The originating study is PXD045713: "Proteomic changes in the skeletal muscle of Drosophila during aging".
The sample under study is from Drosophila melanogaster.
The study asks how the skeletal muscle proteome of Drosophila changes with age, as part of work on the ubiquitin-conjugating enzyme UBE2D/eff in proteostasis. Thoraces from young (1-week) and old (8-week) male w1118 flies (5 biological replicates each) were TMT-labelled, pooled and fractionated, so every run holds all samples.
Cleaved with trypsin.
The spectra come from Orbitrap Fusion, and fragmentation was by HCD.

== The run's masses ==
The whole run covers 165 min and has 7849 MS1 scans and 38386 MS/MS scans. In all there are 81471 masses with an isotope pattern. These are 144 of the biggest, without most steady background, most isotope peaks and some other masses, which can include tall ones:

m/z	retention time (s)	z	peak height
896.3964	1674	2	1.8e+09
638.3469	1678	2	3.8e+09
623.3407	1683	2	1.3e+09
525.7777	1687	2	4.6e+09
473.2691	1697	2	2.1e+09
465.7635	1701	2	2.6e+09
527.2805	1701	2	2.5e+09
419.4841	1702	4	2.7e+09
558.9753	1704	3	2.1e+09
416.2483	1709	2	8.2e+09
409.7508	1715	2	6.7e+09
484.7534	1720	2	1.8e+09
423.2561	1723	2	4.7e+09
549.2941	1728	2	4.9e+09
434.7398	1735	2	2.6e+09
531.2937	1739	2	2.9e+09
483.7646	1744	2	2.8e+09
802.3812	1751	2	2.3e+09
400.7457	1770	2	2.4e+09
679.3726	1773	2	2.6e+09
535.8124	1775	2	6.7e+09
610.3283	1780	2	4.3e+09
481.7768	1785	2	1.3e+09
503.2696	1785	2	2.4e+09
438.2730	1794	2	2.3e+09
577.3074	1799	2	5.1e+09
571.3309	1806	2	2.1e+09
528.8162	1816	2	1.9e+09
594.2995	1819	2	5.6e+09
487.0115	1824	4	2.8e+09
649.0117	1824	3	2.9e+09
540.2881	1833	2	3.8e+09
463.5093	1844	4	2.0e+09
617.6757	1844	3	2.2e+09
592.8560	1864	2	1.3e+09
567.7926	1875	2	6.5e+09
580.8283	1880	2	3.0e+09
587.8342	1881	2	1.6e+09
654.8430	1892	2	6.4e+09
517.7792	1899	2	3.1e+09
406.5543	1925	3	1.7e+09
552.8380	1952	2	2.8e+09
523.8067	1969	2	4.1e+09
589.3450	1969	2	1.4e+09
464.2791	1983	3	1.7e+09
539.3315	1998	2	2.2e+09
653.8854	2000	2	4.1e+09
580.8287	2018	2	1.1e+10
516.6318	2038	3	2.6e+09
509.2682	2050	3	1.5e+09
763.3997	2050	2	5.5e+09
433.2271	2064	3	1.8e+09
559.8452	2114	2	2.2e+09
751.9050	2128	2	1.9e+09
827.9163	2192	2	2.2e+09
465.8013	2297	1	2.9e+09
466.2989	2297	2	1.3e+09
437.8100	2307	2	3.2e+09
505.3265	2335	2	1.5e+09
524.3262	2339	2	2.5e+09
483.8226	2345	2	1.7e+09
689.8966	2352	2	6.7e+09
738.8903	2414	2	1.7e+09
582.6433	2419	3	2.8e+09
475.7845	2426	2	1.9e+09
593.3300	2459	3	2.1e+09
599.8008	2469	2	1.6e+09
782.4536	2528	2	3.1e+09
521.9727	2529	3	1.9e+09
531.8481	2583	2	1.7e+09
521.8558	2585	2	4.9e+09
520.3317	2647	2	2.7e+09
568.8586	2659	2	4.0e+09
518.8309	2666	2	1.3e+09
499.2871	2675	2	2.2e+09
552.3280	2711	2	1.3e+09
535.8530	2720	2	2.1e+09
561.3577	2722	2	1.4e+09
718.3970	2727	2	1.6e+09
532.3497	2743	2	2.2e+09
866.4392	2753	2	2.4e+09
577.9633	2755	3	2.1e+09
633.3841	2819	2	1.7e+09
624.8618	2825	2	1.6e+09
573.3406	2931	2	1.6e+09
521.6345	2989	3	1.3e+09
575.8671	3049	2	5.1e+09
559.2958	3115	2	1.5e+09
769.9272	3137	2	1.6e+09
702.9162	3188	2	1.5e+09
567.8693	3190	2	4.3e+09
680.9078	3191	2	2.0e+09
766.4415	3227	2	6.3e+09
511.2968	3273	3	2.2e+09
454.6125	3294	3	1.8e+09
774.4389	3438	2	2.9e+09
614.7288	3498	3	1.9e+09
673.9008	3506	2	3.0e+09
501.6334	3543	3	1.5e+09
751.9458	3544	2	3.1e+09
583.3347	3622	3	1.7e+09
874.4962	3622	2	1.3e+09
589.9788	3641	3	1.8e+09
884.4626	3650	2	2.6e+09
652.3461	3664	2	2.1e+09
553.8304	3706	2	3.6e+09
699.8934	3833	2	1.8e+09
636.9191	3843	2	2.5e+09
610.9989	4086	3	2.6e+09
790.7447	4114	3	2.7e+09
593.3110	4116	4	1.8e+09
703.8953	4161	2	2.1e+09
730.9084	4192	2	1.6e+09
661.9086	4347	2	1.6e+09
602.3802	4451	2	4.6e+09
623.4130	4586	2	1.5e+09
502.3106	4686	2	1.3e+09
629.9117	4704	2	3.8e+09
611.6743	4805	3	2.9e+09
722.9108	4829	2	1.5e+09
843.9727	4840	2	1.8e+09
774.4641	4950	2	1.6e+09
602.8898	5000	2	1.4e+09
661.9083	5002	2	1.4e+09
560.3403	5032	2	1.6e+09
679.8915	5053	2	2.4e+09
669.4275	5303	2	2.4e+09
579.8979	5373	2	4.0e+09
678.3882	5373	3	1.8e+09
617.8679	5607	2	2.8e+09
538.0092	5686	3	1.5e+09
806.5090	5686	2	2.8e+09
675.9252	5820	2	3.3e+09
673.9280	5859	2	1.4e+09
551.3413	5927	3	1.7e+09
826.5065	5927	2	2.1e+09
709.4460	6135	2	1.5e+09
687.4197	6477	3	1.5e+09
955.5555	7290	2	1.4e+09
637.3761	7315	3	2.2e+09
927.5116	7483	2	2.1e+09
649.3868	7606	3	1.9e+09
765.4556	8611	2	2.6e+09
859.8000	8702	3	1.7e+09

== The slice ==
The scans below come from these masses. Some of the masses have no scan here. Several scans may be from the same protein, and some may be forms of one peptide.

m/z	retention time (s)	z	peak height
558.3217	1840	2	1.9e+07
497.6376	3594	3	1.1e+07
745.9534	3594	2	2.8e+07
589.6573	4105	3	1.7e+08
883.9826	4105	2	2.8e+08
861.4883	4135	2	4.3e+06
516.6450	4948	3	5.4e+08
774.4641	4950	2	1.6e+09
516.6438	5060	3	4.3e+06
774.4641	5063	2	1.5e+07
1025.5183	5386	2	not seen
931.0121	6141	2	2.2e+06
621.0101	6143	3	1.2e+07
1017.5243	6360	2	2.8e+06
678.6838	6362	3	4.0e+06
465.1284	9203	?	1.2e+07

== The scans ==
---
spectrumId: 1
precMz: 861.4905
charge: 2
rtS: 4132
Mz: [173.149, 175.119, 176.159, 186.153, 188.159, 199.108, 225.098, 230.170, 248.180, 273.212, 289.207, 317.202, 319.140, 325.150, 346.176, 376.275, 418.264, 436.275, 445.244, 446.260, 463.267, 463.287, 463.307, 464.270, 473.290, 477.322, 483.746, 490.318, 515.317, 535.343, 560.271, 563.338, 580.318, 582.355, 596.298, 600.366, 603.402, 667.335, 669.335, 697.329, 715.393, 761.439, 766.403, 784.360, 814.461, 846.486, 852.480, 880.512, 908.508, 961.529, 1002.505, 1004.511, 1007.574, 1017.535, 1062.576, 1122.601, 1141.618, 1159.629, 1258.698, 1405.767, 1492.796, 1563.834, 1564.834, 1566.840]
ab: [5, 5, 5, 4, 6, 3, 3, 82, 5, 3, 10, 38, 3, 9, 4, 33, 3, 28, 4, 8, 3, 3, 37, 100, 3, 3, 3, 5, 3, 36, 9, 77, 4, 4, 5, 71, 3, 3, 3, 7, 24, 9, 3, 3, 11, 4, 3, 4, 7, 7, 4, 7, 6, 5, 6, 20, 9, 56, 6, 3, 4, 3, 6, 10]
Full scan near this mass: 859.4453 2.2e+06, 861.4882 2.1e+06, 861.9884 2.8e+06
Marked peaks: [(376.275, "y1 +K(tmt)"), (463.307, "y2 +S"), (600.366, "y3 +H"), (715.393, "y4 +D"), (814.461, "y5 +V"), (961.529, "y6 +F"), (1062.576, "y7 +T"), (1159.629, "y8 +P"), (580.318, "y8^2"), (1258.698, "y9 +V"), (1405.767, "y10 +F"), (317.202, "b1 +(tmt)-S"), (464.270, "b2 +F"), (563.338, "b3 +V"), (761.439, "b5 +PT"), (908.508, "b6 +F"), (1007.574, "b7 +V"), (1122.601, "b8 +D"), (582.355, "y3-H2O"), (1141.618, "y8-H2O"), (446.260, "b2-H2O"), (289.207, "a1"), (436.275, "a2"), (535.343, "a3"), (880.512, "a6"), (852.480, "precursor-H2O^2"), (199.108, "internal-PT"), (225.098, "internal-HS"), (346.176, "internal-PTF"), (445.244, "internal-FVPT"), (560.271, "internal-PTFVD"), (697.329, "internal-PTFVDH"), (230.170, "cleaved tag")]
Proposed sequence: (tmt)-SFVPTFVDHSK(tmt)
Chance of being right: 0.90
Source protein: Cytochrome P450 4g1 (Cyp4g1, Q9V3S0)

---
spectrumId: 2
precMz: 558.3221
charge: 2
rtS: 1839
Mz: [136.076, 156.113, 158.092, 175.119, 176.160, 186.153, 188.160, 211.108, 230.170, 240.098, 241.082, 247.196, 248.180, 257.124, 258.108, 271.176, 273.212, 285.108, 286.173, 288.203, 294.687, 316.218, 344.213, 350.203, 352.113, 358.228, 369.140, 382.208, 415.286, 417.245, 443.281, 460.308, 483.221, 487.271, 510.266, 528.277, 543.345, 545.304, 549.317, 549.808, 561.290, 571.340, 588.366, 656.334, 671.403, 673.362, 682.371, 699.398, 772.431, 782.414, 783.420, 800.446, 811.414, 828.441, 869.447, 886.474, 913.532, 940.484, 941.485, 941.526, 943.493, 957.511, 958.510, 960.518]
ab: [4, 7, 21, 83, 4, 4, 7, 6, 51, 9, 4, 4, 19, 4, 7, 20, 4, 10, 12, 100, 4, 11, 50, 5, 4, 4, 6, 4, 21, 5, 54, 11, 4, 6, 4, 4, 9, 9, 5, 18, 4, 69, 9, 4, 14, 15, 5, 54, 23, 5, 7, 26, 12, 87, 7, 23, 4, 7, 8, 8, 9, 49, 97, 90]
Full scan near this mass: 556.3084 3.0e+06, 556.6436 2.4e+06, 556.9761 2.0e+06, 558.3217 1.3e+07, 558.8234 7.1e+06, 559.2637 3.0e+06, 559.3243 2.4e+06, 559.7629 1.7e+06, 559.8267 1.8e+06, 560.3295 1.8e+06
Marked peaks: [(175.119, "y1 +R"), (288.203, "y2 +L"), (417.245, "y3 +E"), (545.304, "y4 +Q"), (673.362, "y5 +Q"), (772.431, "y6 +V"), (344.213, "b1 +(tmt)-N"), (443.281, "b2 +V"), (571.340, "b3 +Q"), (699.398, "b4 +Q"), (828.441, "b5 +E"), (941.526, "b6 +L"), (158.092, "y1-NH3"), (271.176, "y2-NH3"), (528.277, "y4-NH3"), (656.334, "y5-NH3"), (682.371, "b4-NH3"), (811.414, "b5-NH3"), (316.218, "a1"), (415.286, "a2"), (543.345, "a3"), (671.403, "a4"), (800.446, "a5"), (913.532, "a6"), (549.317, "precursor-H2O^2"), (549.808, "precursor-NH3^2"), (240.098, "internal-QE-H2O"), (257.124, "internal-QQ"), (258.108, "internal-QE"), (230.170, "cleaved tag")]
Proposed sequence: (tmt)-NVQQELR
Chance of being right: 0.99
Source protein: CDK5RAP3 protein homolog (CG30291, Q95SK3)

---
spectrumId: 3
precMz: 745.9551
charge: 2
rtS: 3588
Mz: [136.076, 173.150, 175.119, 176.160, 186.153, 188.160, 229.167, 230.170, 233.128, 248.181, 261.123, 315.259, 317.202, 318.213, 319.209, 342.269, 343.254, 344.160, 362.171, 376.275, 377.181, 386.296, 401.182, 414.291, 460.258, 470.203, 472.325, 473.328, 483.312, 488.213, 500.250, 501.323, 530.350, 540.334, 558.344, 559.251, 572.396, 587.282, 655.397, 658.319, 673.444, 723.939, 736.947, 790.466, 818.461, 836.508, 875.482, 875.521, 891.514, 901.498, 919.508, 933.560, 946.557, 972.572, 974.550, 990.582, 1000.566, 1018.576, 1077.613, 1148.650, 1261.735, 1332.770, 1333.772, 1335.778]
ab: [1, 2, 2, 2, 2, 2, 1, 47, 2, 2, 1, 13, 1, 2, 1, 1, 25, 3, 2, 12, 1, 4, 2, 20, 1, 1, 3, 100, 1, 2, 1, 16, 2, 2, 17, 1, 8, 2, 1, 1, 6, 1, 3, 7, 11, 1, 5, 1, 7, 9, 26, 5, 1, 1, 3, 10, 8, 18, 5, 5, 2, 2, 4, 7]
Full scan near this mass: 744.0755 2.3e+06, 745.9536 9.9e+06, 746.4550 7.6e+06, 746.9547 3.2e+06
Marked peaks: [(376.275, "y1 +K(tmt)"), (473.328, "y2 +P"), (572.396, "y3 +V"), (673.444, "y4 +T"), (836.508, "y5 +Y"), (933.560, "y6 +P"), (990.582, "y7 +G"), (1077.613, "y8 +S"), (1148.650, "y9 +A"), (343.254, "b1 +(tmt)-L"), (414.291, "b2 +A"), (501.323, "b3 +S"), (558.344, "b4 +G"), (655.397, "b5 +P"), (818.461, "b6 +Y"), (919.508, "b7 +T"), (1018.576, "b8 +V"), (972.572, "y7-H2O"), (483.312, "b3-H2O"), (540.334, "b4-H2O"), (901.498, "b7-H2O"), (1000.566, "b8-H2O"), (315.259, "a1"), (386.296, "a2"), (530.350, "a4"), (790.466, "a6"), (891.514, "a7"), (736.947, "precursor-H2O^2"), (233.128, "internal-PY-CO"), (261.123, "internal-PY"), (344.160, "internal-PYT-H2O"), (362.171, "internal-PYT"), (136.076, "imm. Y"), (230.170, "cleaved tag")]
Proposed sequence: (tmt)-LASGPYTVPK(tmt)
Chance of being right: 0.99
Source protein: Cytochrome P450 4g1 (Cyp4g1, Q9V3S0)

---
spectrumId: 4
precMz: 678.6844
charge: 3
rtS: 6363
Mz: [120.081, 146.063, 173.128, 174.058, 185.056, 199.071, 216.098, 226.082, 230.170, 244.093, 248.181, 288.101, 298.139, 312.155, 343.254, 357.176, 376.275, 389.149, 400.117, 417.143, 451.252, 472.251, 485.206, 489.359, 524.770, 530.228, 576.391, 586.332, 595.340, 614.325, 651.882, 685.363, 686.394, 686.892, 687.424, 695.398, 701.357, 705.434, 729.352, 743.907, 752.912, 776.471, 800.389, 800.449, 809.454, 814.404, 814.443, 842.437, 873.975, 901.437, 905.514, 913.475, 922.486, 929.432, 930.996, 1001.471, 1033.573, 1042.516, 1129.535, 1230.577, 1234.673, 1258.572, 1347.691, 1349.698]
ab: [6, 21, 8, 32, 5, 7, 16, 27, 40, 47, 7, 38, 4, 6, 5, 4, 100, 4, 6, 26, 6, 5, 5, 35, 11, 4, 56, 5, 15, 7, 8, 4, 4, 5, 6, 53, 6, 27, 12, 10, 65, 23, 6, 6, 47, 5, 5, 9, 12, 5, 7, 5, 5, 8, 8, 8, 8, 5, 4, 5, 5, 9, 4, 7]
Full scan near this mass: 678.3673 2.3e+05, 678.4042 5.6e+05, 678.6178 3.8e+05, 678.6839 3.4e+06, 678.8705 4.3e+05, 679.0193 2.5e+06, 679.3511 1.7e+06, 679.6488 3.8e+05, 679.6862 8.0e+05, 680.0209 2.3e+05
Marked peaks: [(376.275, "y1 +K(tmt)"), (489.359, "y2 +L"), (576.391, "y3 +S"), (705.434, "y4 +E"), (776.471, "y5 +A"), (905.514, "y6 +E"), (1033.573, "y7 +Q"), (595.340, "y8^2 +R"), (651.882, "y9^2 +L"), (695.398, "y10^2 +S"), (752.912, "y11^2 +D"), (809.454, "y12^2 +L"), (873.975, "y13^2 +E"), (930.996, "y14^2 +N"), (174.058, "b1 +(ac)-M"), (288.101, "b2 +N"), (417.143, "b3 +E"), (530.228, "b4 +L"), (1001.471, "b8"), (1129.535, "b9 +Q"), (1258.572, "b10 +E"), (687.424, "y4-H2O"), (586.332, "y8-H2O^2"), (686.394, "y10-H2O^2"), (743.907, "y11-H2O^2"), (800.449, "y12-H2O^2"), (922.486, "y14-NH3^2"), (400.117, "b3-NH3"), (146.063, "a1"), (389.149, "a3"), (1230.577, "a10"), (216.098, "internal-NE-CO"), (226.082, "internal-NE-H2O"), (244.093, "internal-NE"), (357.176, "internal-NEL"), (472.251, "internal-DSLR"), (230.170, "cleaved tag"), (686.892, "y10-H2O^2+i")]
Proposed sequence: (ac)-MNELDSLRQEAESLK(tmt)
Chance of being right: 0.99
Source protein: Guanine nucleotide-binding protein subunit beta-1 (Gbeta13F, P26308)

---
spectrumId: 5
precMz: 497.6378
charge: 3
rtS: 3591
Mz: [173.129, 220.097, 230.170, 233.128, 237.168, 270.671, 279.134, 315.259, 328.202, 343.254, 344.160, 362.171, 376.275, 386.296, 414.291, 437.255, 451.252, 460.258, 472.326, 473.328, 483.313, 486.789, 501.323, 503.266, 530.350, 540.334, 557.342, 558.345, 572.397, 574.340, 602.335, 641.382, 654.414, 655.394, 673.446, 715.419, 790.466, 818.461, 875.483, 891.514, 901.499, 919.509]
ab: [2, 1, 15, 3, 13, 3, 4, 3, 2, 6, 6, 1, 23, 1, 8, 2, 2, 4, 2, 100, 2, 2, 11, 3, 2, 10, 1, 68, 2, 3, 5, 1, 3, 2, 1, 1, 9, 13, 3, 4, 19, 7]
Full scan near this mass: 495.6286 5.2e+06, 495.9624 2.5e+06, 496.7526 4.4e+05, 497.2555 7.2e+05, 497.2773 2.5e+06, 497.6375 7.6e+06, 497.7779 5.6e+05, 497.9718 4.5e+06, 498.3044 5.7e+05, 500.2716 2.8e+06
Same neutral mass as scan 3, in a different charge state and at about the same time. Shared peaks include scan 3's b4, b5, b6, b7, y1, y2, y3 and y4.
Marked peaks: [(376.275, "y1 +K(tmt)"), (473.328, "y2 +P"), (237.168, "y2^2"), (572.397, "y3 +V"), (673.446, "y4 +T"), (343.254, "b1 +(tmt)-L"), (414.291, "b2 +A"), (501.323, "b3 +S"), (558.345, "b4 +G"), (655.394, "b5 +P"), (818.461, "b6 +Y"), (919.509, "b7 +T"), (486.789, "y7-H2O^2"), (483.313, "b3-H2O"), (540.334, "b4-H2O"), (901.499, "b7-H2O"), (315.259, "a1"), (386.296, "a2"), (530.350, "a4"), (790.466, "a6"), (891.514, "a7"), (344.160, "internal-PYT-H2O"), (362.171, "internal-PYT"), (230.170, "cleaved tag")]
Proposed sequence: (tmt)-LASGPYTVPK(tmt)
Chance of being right: 0.99
Source protein: Cytochrome P450 4g1 (Cyp4g1, Q9V3S0)

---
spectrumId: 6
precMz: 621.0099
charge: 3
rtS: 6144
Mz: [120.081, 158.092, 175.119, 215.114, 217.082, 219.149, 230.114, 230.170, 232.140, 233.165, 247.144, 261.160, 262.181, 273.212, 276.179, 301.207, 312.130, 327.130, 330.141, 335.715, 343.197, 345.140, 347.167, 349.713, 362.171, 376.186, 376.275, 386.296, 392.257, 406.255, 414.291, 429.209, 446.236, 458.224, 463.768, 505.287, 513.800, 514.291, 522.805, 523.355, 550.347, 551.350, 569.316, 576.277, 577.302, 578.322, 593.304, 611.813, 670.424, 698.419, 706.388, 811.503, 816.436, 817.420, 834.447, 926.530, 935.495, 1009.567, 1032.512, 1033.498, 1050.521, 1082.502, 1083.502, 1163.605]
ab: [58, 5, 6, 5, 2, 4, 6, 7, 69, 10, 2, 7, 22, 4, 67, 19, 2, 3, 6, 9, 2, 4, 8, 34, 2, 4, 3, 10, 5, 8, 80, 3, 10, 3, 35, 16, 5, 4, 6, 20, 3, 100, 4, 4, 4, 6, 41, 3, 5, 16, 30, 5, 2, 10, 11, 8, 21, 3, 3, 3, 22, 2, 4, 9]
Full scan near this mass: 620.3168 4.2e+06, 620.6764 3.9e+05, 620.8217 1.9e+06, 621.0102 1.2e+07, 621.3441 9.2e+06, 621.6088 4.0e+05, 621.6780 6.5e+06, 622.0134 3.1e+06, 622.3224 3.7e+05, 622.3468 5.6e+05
Marked peaks: [(175.119, "y1 +R"), (232.140, "y2 +G"), (347.167, "y3 +D"), (446.236, "y4 +V"), (593.304, "y5 +F"), (706.388, "y6 +I"), (834.447, "y7 +Q"), (935.495, "y8 +T"), (1050.521, "y9 +D"), (1163.605, "y10 +L"), (301.207, "b1 +(tmt)-A"), (414.291, "b2 +L"), (551.350, "b3 +H"), (276.179, "b3^2"), (698.419, "b4 +F"), (349.713, "b4^2"), (811.503, "b5 +L"), (406.255, "b5^2"), (926.530, "b6 +D"), (463.768, "b6^2"), (514.291, "b7^2 +T"), (578.322, "b8^2 +Q"), (158.092, "y1-NH3"), (215.114, "y2-NH3"), (330.141, "y3-NH3"), (429.209, "y4-NH3"), (576.277, "y5-NH3"), (816.436, "y7-H2O"), (817.420, "y7-NH3"), (1032.512, "y9-H2O"), (1033.498, "y9-NH3"), (1009.567, "b7-H2O"), (505.287, "b7-H2O^2"), (569.316, "b8-H2O^2"), (273.212, "a1"), (386.296, "a2"), (523.355, "a3"), (670.424, "a4"), (217.082, "internal-DT"), (219.149, "internal-FV-CO"), (230.114, "internal-TQ"), (233.165, "internal-FL-CO"), (247.144, "internal-FV"), (261.160, "internal-FL"), (327.130, "internal-DTQ-H2O"), (343.197, "internal-TQI"), (345.140, "internal-DTQ"), (362.171, "internal-FVD"), (376.186, "internal-FLD"), (458.224, "internal-LDTQ"), (120.081, "imm. F"), (230.170, "cleaved tag")]
Proposed sequence: (tmt)-ALHFLDTQIFVDGR
Chance of being right: 0.99
Source protein: Putative OPA3-like protein CG13603 (CG13601, Q9VCG3)

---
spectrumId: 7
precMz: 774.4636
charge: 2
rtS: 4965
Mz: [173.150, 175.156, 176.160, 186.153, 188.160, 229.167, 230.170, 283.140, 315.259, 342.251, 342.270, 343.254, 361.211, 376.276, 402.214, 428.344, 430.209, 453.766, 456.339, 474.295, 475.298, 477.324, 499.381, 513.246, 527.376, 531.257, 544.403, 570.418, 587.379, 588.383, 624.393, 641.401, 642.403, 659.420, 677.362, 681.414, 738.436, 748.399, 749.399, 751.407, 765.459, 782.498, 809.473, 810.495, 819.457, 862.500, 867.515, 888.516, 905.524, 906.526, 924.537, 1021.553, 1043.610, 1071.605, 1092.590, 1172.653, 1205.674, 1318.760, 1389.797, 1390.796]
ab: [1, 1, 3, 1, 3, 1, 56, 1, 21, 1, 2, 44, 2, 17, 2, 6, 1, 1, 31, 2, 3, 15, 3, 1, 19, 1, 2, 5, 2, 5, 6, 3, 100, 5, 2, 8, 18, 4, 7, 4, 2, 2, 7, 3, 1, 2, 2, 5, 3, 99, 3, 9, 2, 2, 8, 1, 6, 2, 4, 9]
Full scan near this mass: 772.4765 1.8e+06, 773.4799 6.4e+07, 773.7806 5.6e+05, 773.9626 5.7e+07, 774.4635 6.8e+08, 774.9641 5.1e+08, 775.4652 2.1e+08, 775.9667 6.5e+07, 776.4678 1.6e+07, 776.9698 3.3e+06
Marked peaks: [(376.276, "y1 +K(tmt)"), (477.324, "y2 +T"), (624.393, "y3 +F"), (681.414, "y4 +G"), (738.436, "y5 +G"), (809.473, "y6 +A"), (906.526, "y7 +P"), (453.766, "y7^2"), (1021.553, "y8 +D"), (1092.590, "y9 +A"), (1205.674, "y10 +L"), (343.254, "b1 +(tmt)-L"), (456.339, "b2 +L"), (527.376, "b3 +A"), (642.403, "b4 +D"), (810.495, "b6 +PA"), (867.515, "b7 +G"), (924.537, "b8 +G"), (1071.605, "b9 +F"), (1172.653, "b10 +T"), (361.211, "y5-NH3^2"), (888.516, "y7-H2O"), (315.259, "a1"), (428.344, "a2"), (499.381, "a3"), (782.498, "a6"), (1043.610, "a9"), (765.459, "precursor-H2O^2"), (283.140, "internal-PAGG"), (430.209, "internal-PAGGF"), (531.257, "internal-PAGGFT"), (230.170, "cleaved tag")]
Proposed sequence: (tmt)-LLADPAGGFTK(tmt)
Chance of being right: 0.99
Source protein: Peroxiredoxin-5 (Prx5, Q960M4)

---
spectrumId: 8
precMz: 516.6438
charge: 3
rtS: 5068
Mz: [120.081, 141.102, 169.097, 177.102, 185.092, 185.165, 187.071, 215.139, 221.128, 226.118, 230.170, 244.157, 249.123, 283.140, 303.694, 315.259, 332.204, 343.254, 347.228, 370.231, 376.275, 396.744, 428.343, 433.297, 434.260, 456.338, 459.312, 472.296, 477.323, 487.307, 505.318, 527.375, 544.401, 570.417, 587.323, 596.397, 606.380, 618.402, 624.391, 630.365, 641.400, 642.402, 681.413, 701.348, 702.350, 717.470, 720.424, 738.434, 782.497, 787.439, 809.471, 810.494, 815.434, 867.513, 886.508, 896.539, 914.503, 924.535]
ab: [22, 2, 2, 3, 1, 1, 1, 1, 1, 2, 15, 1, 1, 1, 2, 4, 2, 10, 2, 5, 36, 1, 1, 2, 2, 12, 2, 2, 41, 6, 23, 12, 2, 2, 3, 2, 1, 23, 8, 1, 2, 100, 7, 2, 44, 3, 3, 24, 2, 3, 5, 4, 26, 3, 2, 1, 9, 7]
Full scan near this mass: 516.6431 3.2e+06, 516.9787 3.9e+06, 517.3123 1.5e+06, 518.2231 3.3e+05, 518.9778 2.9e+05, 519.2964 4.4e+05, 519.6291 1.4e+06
The same neutral mass as scan 7, in a different charge state, but 2 min later. The peaks in common include that scan's b7, b8, y1, y2, y3, y4, y5 and y6.
Marked peaks: [(376.275, "y1 +K(tmt)"), (477.323, "y2 +T"), (624.391, "y3 +F"), (681.413, "y4 +G"), (738.434, "y5 +G"), (809.471, "y6 +A"), (343.254, "b1 +(tmt)-L"), (456.338, "b2 +L"), (527.375, "b3 +A"), (642.402, "b4 +D"), (810.494, "b6 +PA"), (867.513, "b7 +G"), (924.535, "b8 +G"), (459.312, "y2-H2O"), (606.380, "y3-H2O"), (303.694, "y3-H2O^2"), (332.204, "y4-H2O^2"), (720.424, "y5-H2O"), (315.259, "a1"), (428.343, "a2"), (782.497, "a6"), (896.539, "a8"), (141.102, "internal-PA-CO"), (169.097, "internal-PA"), (187.071, "internal-AD"), (221.128, "internal-FT-CO"), (226.118, "internal-PAG"), (249.123, "internal-FT"), (283.140, "internal-PAGG"), (120.081, "imm. F"), (230.170, "cleaved tag")]
Proposed sequence: (tmt)-LLADPAGGFTK(tmt)
Chance of being right: 0.99
Source protein: Peroxiredoxin-5 (Prx5, Q960M4)

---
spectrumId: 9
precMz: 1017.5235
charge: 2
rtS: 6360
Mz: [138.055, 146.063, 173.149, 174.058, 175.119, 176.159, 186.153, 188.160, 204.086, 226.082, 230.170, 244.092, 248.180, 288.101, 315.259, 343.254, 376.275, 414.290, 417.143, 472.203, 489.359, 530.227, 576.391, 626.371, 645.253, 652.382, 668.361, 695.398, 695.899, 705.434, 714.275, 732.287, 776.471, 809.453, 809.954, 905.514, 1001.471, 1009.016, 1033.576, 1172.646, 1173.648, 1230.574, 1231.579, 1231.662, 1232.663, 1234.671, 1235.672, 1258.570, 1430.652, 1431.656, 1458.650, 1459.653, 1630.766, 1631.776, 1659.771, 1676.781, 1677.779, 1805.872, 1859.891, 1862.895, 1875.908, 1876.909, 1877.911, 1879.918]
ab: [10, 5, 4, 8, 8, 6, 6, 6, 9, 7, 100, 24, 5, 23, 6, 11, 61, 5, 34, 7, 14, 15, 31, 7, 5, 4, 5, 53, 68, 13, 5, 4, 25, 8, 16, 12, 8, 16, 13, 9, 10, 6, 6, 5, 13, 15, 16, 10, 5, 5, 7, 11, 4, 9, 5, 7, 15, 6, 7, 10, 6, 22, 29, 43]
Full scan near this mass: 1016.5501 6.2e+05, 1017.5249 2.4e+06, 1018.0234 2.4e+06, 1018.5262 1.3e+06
The same neutral mass as scan 4, at another charge and at about the same time. The peaks in common include that scan's y2, y3, y4, y5, y6, y7, y10^2 and y12^2.
Marked peaks: [(376.275, "y1 +K(tmt)"), (489.359, "y2 +L"), (576.391, "y3 +S"), (705.434, "y4 +E"), (776.471, "y5 +A"), (905.514, "y6 +E"), (1033.576, "y7 +Q"), (695.398, "y10^2 +SLR"), (809.453, "y12^2 +LD"), (174.058, "b1 +(ac)-M"), (288.101, "b2 +N"), (417.143, "b3 +E"), (530.227, "b4 +L"), (645.253, "b5 +D"), (732.287, "b6 +S"), (1001.471, "b8 +LR"), (1258.570, "b10 +QE"), (1458.650, "b12 +AE"), (1172.646, "y8-NH3"), (714.275, "b6-H2O"), (146.063, "a1"), (1230.574, "a10"), (1430.652, "a12"), (1009.016, "precursor-NH3^2"), (226.082, "internal-NE-H2O"), (244.092, "internal-NE"), (472.203, "internal-NELD"), (230.170, "cleaved tag"), (695.899, "y10^2+i"), (1173.648, "y8-NH3+i"), (1231.579, "a10+i"), (1431.656, "a12+i"), (1459.653, "b12+i")]
Proposed sequence: (ac)-MNELDSLRQEAESLK(tmt)
Chance of being right: 0.99
Source protein: Guanine nucleotide-binding protein subunit beta-1 (Gbeta13F, P26308)

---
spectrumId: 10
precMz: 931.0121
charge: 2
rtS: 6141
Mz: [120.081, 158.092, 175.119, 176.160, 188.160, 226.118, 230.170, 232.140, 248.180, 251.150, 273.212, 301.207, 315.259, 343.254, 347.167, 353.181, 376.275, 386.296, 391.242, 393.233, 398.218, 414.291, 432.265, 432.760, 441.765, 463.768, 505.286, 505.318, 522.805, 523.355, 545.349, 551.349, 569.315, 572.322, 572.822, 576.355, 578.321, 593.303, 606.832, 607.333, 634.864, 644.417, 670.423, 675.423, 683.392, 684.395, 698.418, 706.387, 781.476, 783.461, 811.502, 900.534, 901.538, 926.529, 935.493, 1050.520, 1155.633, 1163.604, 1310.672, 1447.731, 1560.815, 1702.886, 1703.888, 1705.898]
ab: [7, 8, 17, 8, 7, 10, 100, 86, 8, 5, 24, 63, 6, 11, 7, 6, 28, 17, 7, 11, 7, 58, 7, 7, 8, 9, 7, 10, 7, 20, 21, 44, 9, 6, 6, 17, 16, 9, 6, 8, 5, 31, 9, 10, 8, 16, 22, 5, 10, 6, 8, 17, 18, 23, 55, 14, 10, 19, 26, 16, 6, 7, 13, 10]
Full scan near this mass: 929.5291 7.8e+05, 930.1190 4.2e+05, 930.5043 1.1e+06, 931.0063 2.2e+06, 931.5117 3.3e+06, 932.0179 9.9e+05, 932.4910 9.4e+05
The same neutral mass as scan 6, at another charge and at about the same time. Recurring here: that scan's y1, y2, y3, y5, y6, y8, y9 and y10.
Marked peaks: [(175.119, "y1 +R"), (232.140, "y2 +G"), (347.167, "y3 +D"), (593.303, "y5 +FV"), (706.387, "y6 +I"), (935.493, "y8 +TQ"), (1050.520, "y9 +D"), (1163.604, "y10 +L"), (1310.672, "y11 +F"), (1447.731, "y12 +H"), (1560.815, "y13 +L"), (301.207, "b1 +(tmt)-A"), (414.291, "b2 +L"), (551.349, "b3 +H"), (698.418, "b4 +F"), (811.502, "b5 +L"), (926.529, "b6 +D"), (1155.633, "b8 +TQ"), (578.321, "b8^2"), (634.864, "b9^2 +I"), (158.092, "y1-NH3"), (505.286, "b7-H2O^2"), (569.315, "b8-H2O^2"), (273.212, "a1"), (386.296, "a2"), (523.355, "a3"), (670.423, "a4"), (251.150, "internal-LH"), (398.218, "internal-LHF"), (120.081, "imm. F"), (230.170, "cleaved tag")]
Proposed sequence: (tmt)-ALHFLDTQIFVDGR
Chance of being right: 0.99
Source protein: Putative OPA3-like protein CG13603 (CG13601, Q9VCG3)

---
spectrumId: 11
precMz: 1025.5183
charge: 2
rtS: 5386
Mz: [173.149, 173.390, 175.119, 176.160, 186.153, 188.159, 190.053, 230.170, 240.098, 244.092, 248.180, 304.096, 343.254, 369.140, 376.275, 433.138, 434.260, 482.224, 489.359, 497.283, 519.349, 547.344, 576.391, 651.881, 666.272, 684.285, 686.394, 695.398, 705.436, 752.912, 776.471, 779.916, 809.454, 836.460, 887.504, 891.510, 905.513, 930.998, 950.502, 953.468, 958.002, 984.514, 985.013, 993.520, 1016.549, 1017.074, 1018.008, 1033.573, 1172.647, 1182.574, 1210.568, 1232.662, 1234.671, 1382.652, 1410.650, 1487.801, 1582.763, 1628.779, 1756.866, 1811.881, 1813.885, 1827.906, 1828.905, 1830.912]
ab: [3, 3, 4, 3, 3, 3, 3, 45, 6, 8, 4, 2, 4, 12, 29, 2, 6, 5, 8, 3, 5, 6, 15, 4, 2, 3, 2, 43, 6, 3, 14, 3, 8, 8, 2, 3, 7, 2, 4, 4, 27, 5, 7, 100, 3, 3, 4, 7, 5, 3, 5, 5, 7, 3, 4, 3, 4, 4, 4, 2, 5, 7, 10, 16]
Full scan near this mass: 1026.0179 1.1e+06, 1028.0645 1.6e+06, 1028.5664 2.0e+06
Compared with scan 9, the neutral mass is about 15.99 Da heavier. Recurring here: scan 9's y2, y3, y4, y5, y6, y7, y10^2 and y12^2. Moved by the same mass: scan 9's b1 to 190.053, b2 to 304.096, b3 to 433.138.
Marked peaks: [(376.275, "y1 +K(tmt)"), (489.359, "y2 +L"), (576.391, "y3 +S"), (705.436, "y4 +E"), (776.471, "y5 +A"), (905.513, "y6 +E"), (1033.573, "y7 +Q"), (651.881, "y9^2 +LR"), (695.398, "y10^2 +S"), (752.912, "y11^2 +D"), (809.454, "y12^2 +L"), (930.998, "y14^2 +NE"), (190.053, "b1 +(ac)-M(ox)"), (304.096, "b2 +N"), (433.138, "b3 +E"), (887.504, "y6-H2O"), (1016.549, "y7-NH3"), (1172.647, "y8-NH3"), (686.394, "y10-H2O^2"), (1487.801, "y11-NH3"), (240.098, "b2-CH4SO"), (369.140, "b3-CH4SO"), (482.224, "b4-CH4SO"), (684.285, "b6-CH4SO"), (953.468, "b8-CH4SO"), (1210.568, "b10-CH4SO"), (1410.650, "b12-CH4SO"), (993.520, "precursor-CH4SO^2"), (230.170, "cleaved tag")]
Proposed sequence: (ac)-M(ox)NELDSLRQEAESLK(tmt)
Chance of being right: 0.99
Source protein: Guanine nucleotide-binding protein subunit beta-1 (Gbeta13F, P26308)

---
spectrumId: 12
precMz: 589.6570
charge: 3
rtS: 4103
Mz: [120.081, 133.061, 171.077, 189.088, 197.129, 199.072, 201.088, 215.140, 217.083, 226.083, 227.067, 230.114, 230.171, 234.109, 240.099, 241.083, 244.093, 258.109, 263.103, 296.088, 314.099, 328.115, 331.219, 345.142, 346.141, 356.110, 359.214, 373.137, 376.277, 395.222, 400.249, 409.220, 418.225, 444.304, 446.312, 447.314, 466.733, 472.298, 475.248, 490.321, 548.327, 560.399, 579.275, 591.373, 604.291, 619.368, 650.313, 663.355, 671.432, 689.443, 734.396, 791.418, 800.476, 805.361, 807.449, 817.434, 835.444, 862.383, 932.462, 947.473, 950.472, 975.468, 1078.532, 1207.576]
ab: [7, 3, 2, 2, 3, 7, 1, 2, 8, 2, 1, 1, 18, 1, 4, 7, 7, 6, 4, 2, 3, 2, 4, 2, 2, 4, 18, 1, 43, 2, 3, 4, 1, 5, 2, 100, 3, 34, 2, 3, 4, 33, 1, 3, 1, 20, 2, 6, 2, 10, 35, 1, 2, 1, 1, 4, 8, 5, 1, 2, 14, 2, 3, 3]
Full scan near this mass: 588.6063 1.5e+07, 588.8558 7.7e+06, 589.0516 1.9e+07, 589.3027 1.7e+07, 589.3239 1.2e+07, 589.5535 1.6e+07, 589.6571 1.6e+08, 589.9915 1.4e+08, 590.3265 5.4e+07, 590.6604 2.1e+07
Marked peaks: [(376.277, "y1 +K(tmt)"), (447.314, "y2 +A"), (560.399, "y3 +I"), (689.443, "y4 +E"), (359.214, "b1 +(tmt)-E"), (472.298, "b2 +I"), (619.368, "b3 +F"), (734.396, "b4 +D"), (835.444, "b5 +T"), (950.472, "b6 +D"), (1078.532, "b7 +Q"), (1207.576, "b8 +E"), (671.432, "y4-H2O"), (800.476, "y5-NH3"), (400.249, "y5-H2O^2"), (817.434, "b5-H2O"), (932.462, "b6-H2O"), (331.219, "a1"), (444.304, "a2"), (591.373, "a3"), (807.449, "a5"), (189.088, "internal-DT-CO"), (199.072, "internal-DT-H2O"), (217.083, "internal-DT"), (230.114, "internal-QE-CO"), (240.099, "internal-QE-H2O"), (244.093, "internal-DQ"), (258.109, "internal-QE"), (263.103, "internal-FD"), (345.142, "internal-TDQ"), (373.137, "internal-DQE"), (120.081, "imm. F"), (230.171, "cleaved tag")]
Proposed sequence: (tmt)-EIFDTDQEIAK(tmt)
Chance of being right: 0.99
Source protein: GEO01805p1 (SkpB, Q7KJ69)

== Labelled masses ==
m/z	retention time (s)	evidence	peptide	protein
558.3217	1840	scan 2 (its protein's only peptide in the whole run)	(tmt)-NVQQELR	CG30291 (rests on one peptide)
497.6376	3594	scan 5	(tmt)-LASGPYTVPK(tmt)	Cyp4g1
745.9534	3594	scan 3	(tmt)-LASGPYTVPK(tmt)	Cyp4g1
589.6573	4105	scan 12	(tmt)-EIFDTDQEIAK(tmt)	SkpB
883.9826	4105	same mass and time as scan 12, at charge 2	(tmt)-EIFDTDQEIAK(tmt)	SkpB
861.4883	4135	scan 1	(tmt)-SFVPTFVDHSK(tmt)	Cyp4g1
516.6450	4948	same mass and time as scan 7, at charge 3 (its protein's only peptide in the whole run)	(tmt)-LLADPAGGFTK(tmt)	Prx5 (rests on one peptide)
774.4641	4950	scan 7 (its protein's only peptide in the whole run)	(tmt)-LLADPAGGFTK(tmt)	Prx5 (rests on one peptide)
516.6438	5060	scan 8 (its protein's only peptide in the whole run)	(tmt)-LLADPAGGFTK(tmt)	Prx5 (rests on one peptide)
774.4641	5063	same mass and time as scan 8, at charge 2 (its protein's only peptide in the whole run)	(tmt)-LLADPAGGFTK(tmt)	Prx5 (rests on one peptide)
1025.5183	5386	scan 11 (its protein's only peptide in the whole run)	(ac)-M(ox)NELDSLRQEAESLK(tmt)	Gbeta13F (rests on one peptide)
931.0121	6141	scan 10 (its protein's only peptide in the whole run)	(tmt)-ALHFLDTQIFVDGR	CG13601 (rests on one peptide)
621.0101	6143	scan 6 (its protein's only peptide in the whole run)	(tmt)-ALHFLDTQIFVDGR	CG13601 (rests on one peptide)
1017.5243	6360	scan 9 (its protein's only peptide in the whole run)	(ac)-MNELDSLRQEAESLK(tmt)	Gbeta13F (rests on one peptide)
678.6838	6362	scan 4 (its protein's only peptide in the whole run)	(ac)-MNELDSLRQEAESLK(tmt)	Gbeta13F (rests on one peptide)
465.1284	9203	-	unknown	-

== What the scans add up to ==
- Scans 1, 3 and 5: 2 peptides of Cytochrome P450 4g1 (Cyp4g1, Q9V3S0). These scans cover residues 166-176 and 436-445 of its 556 residues.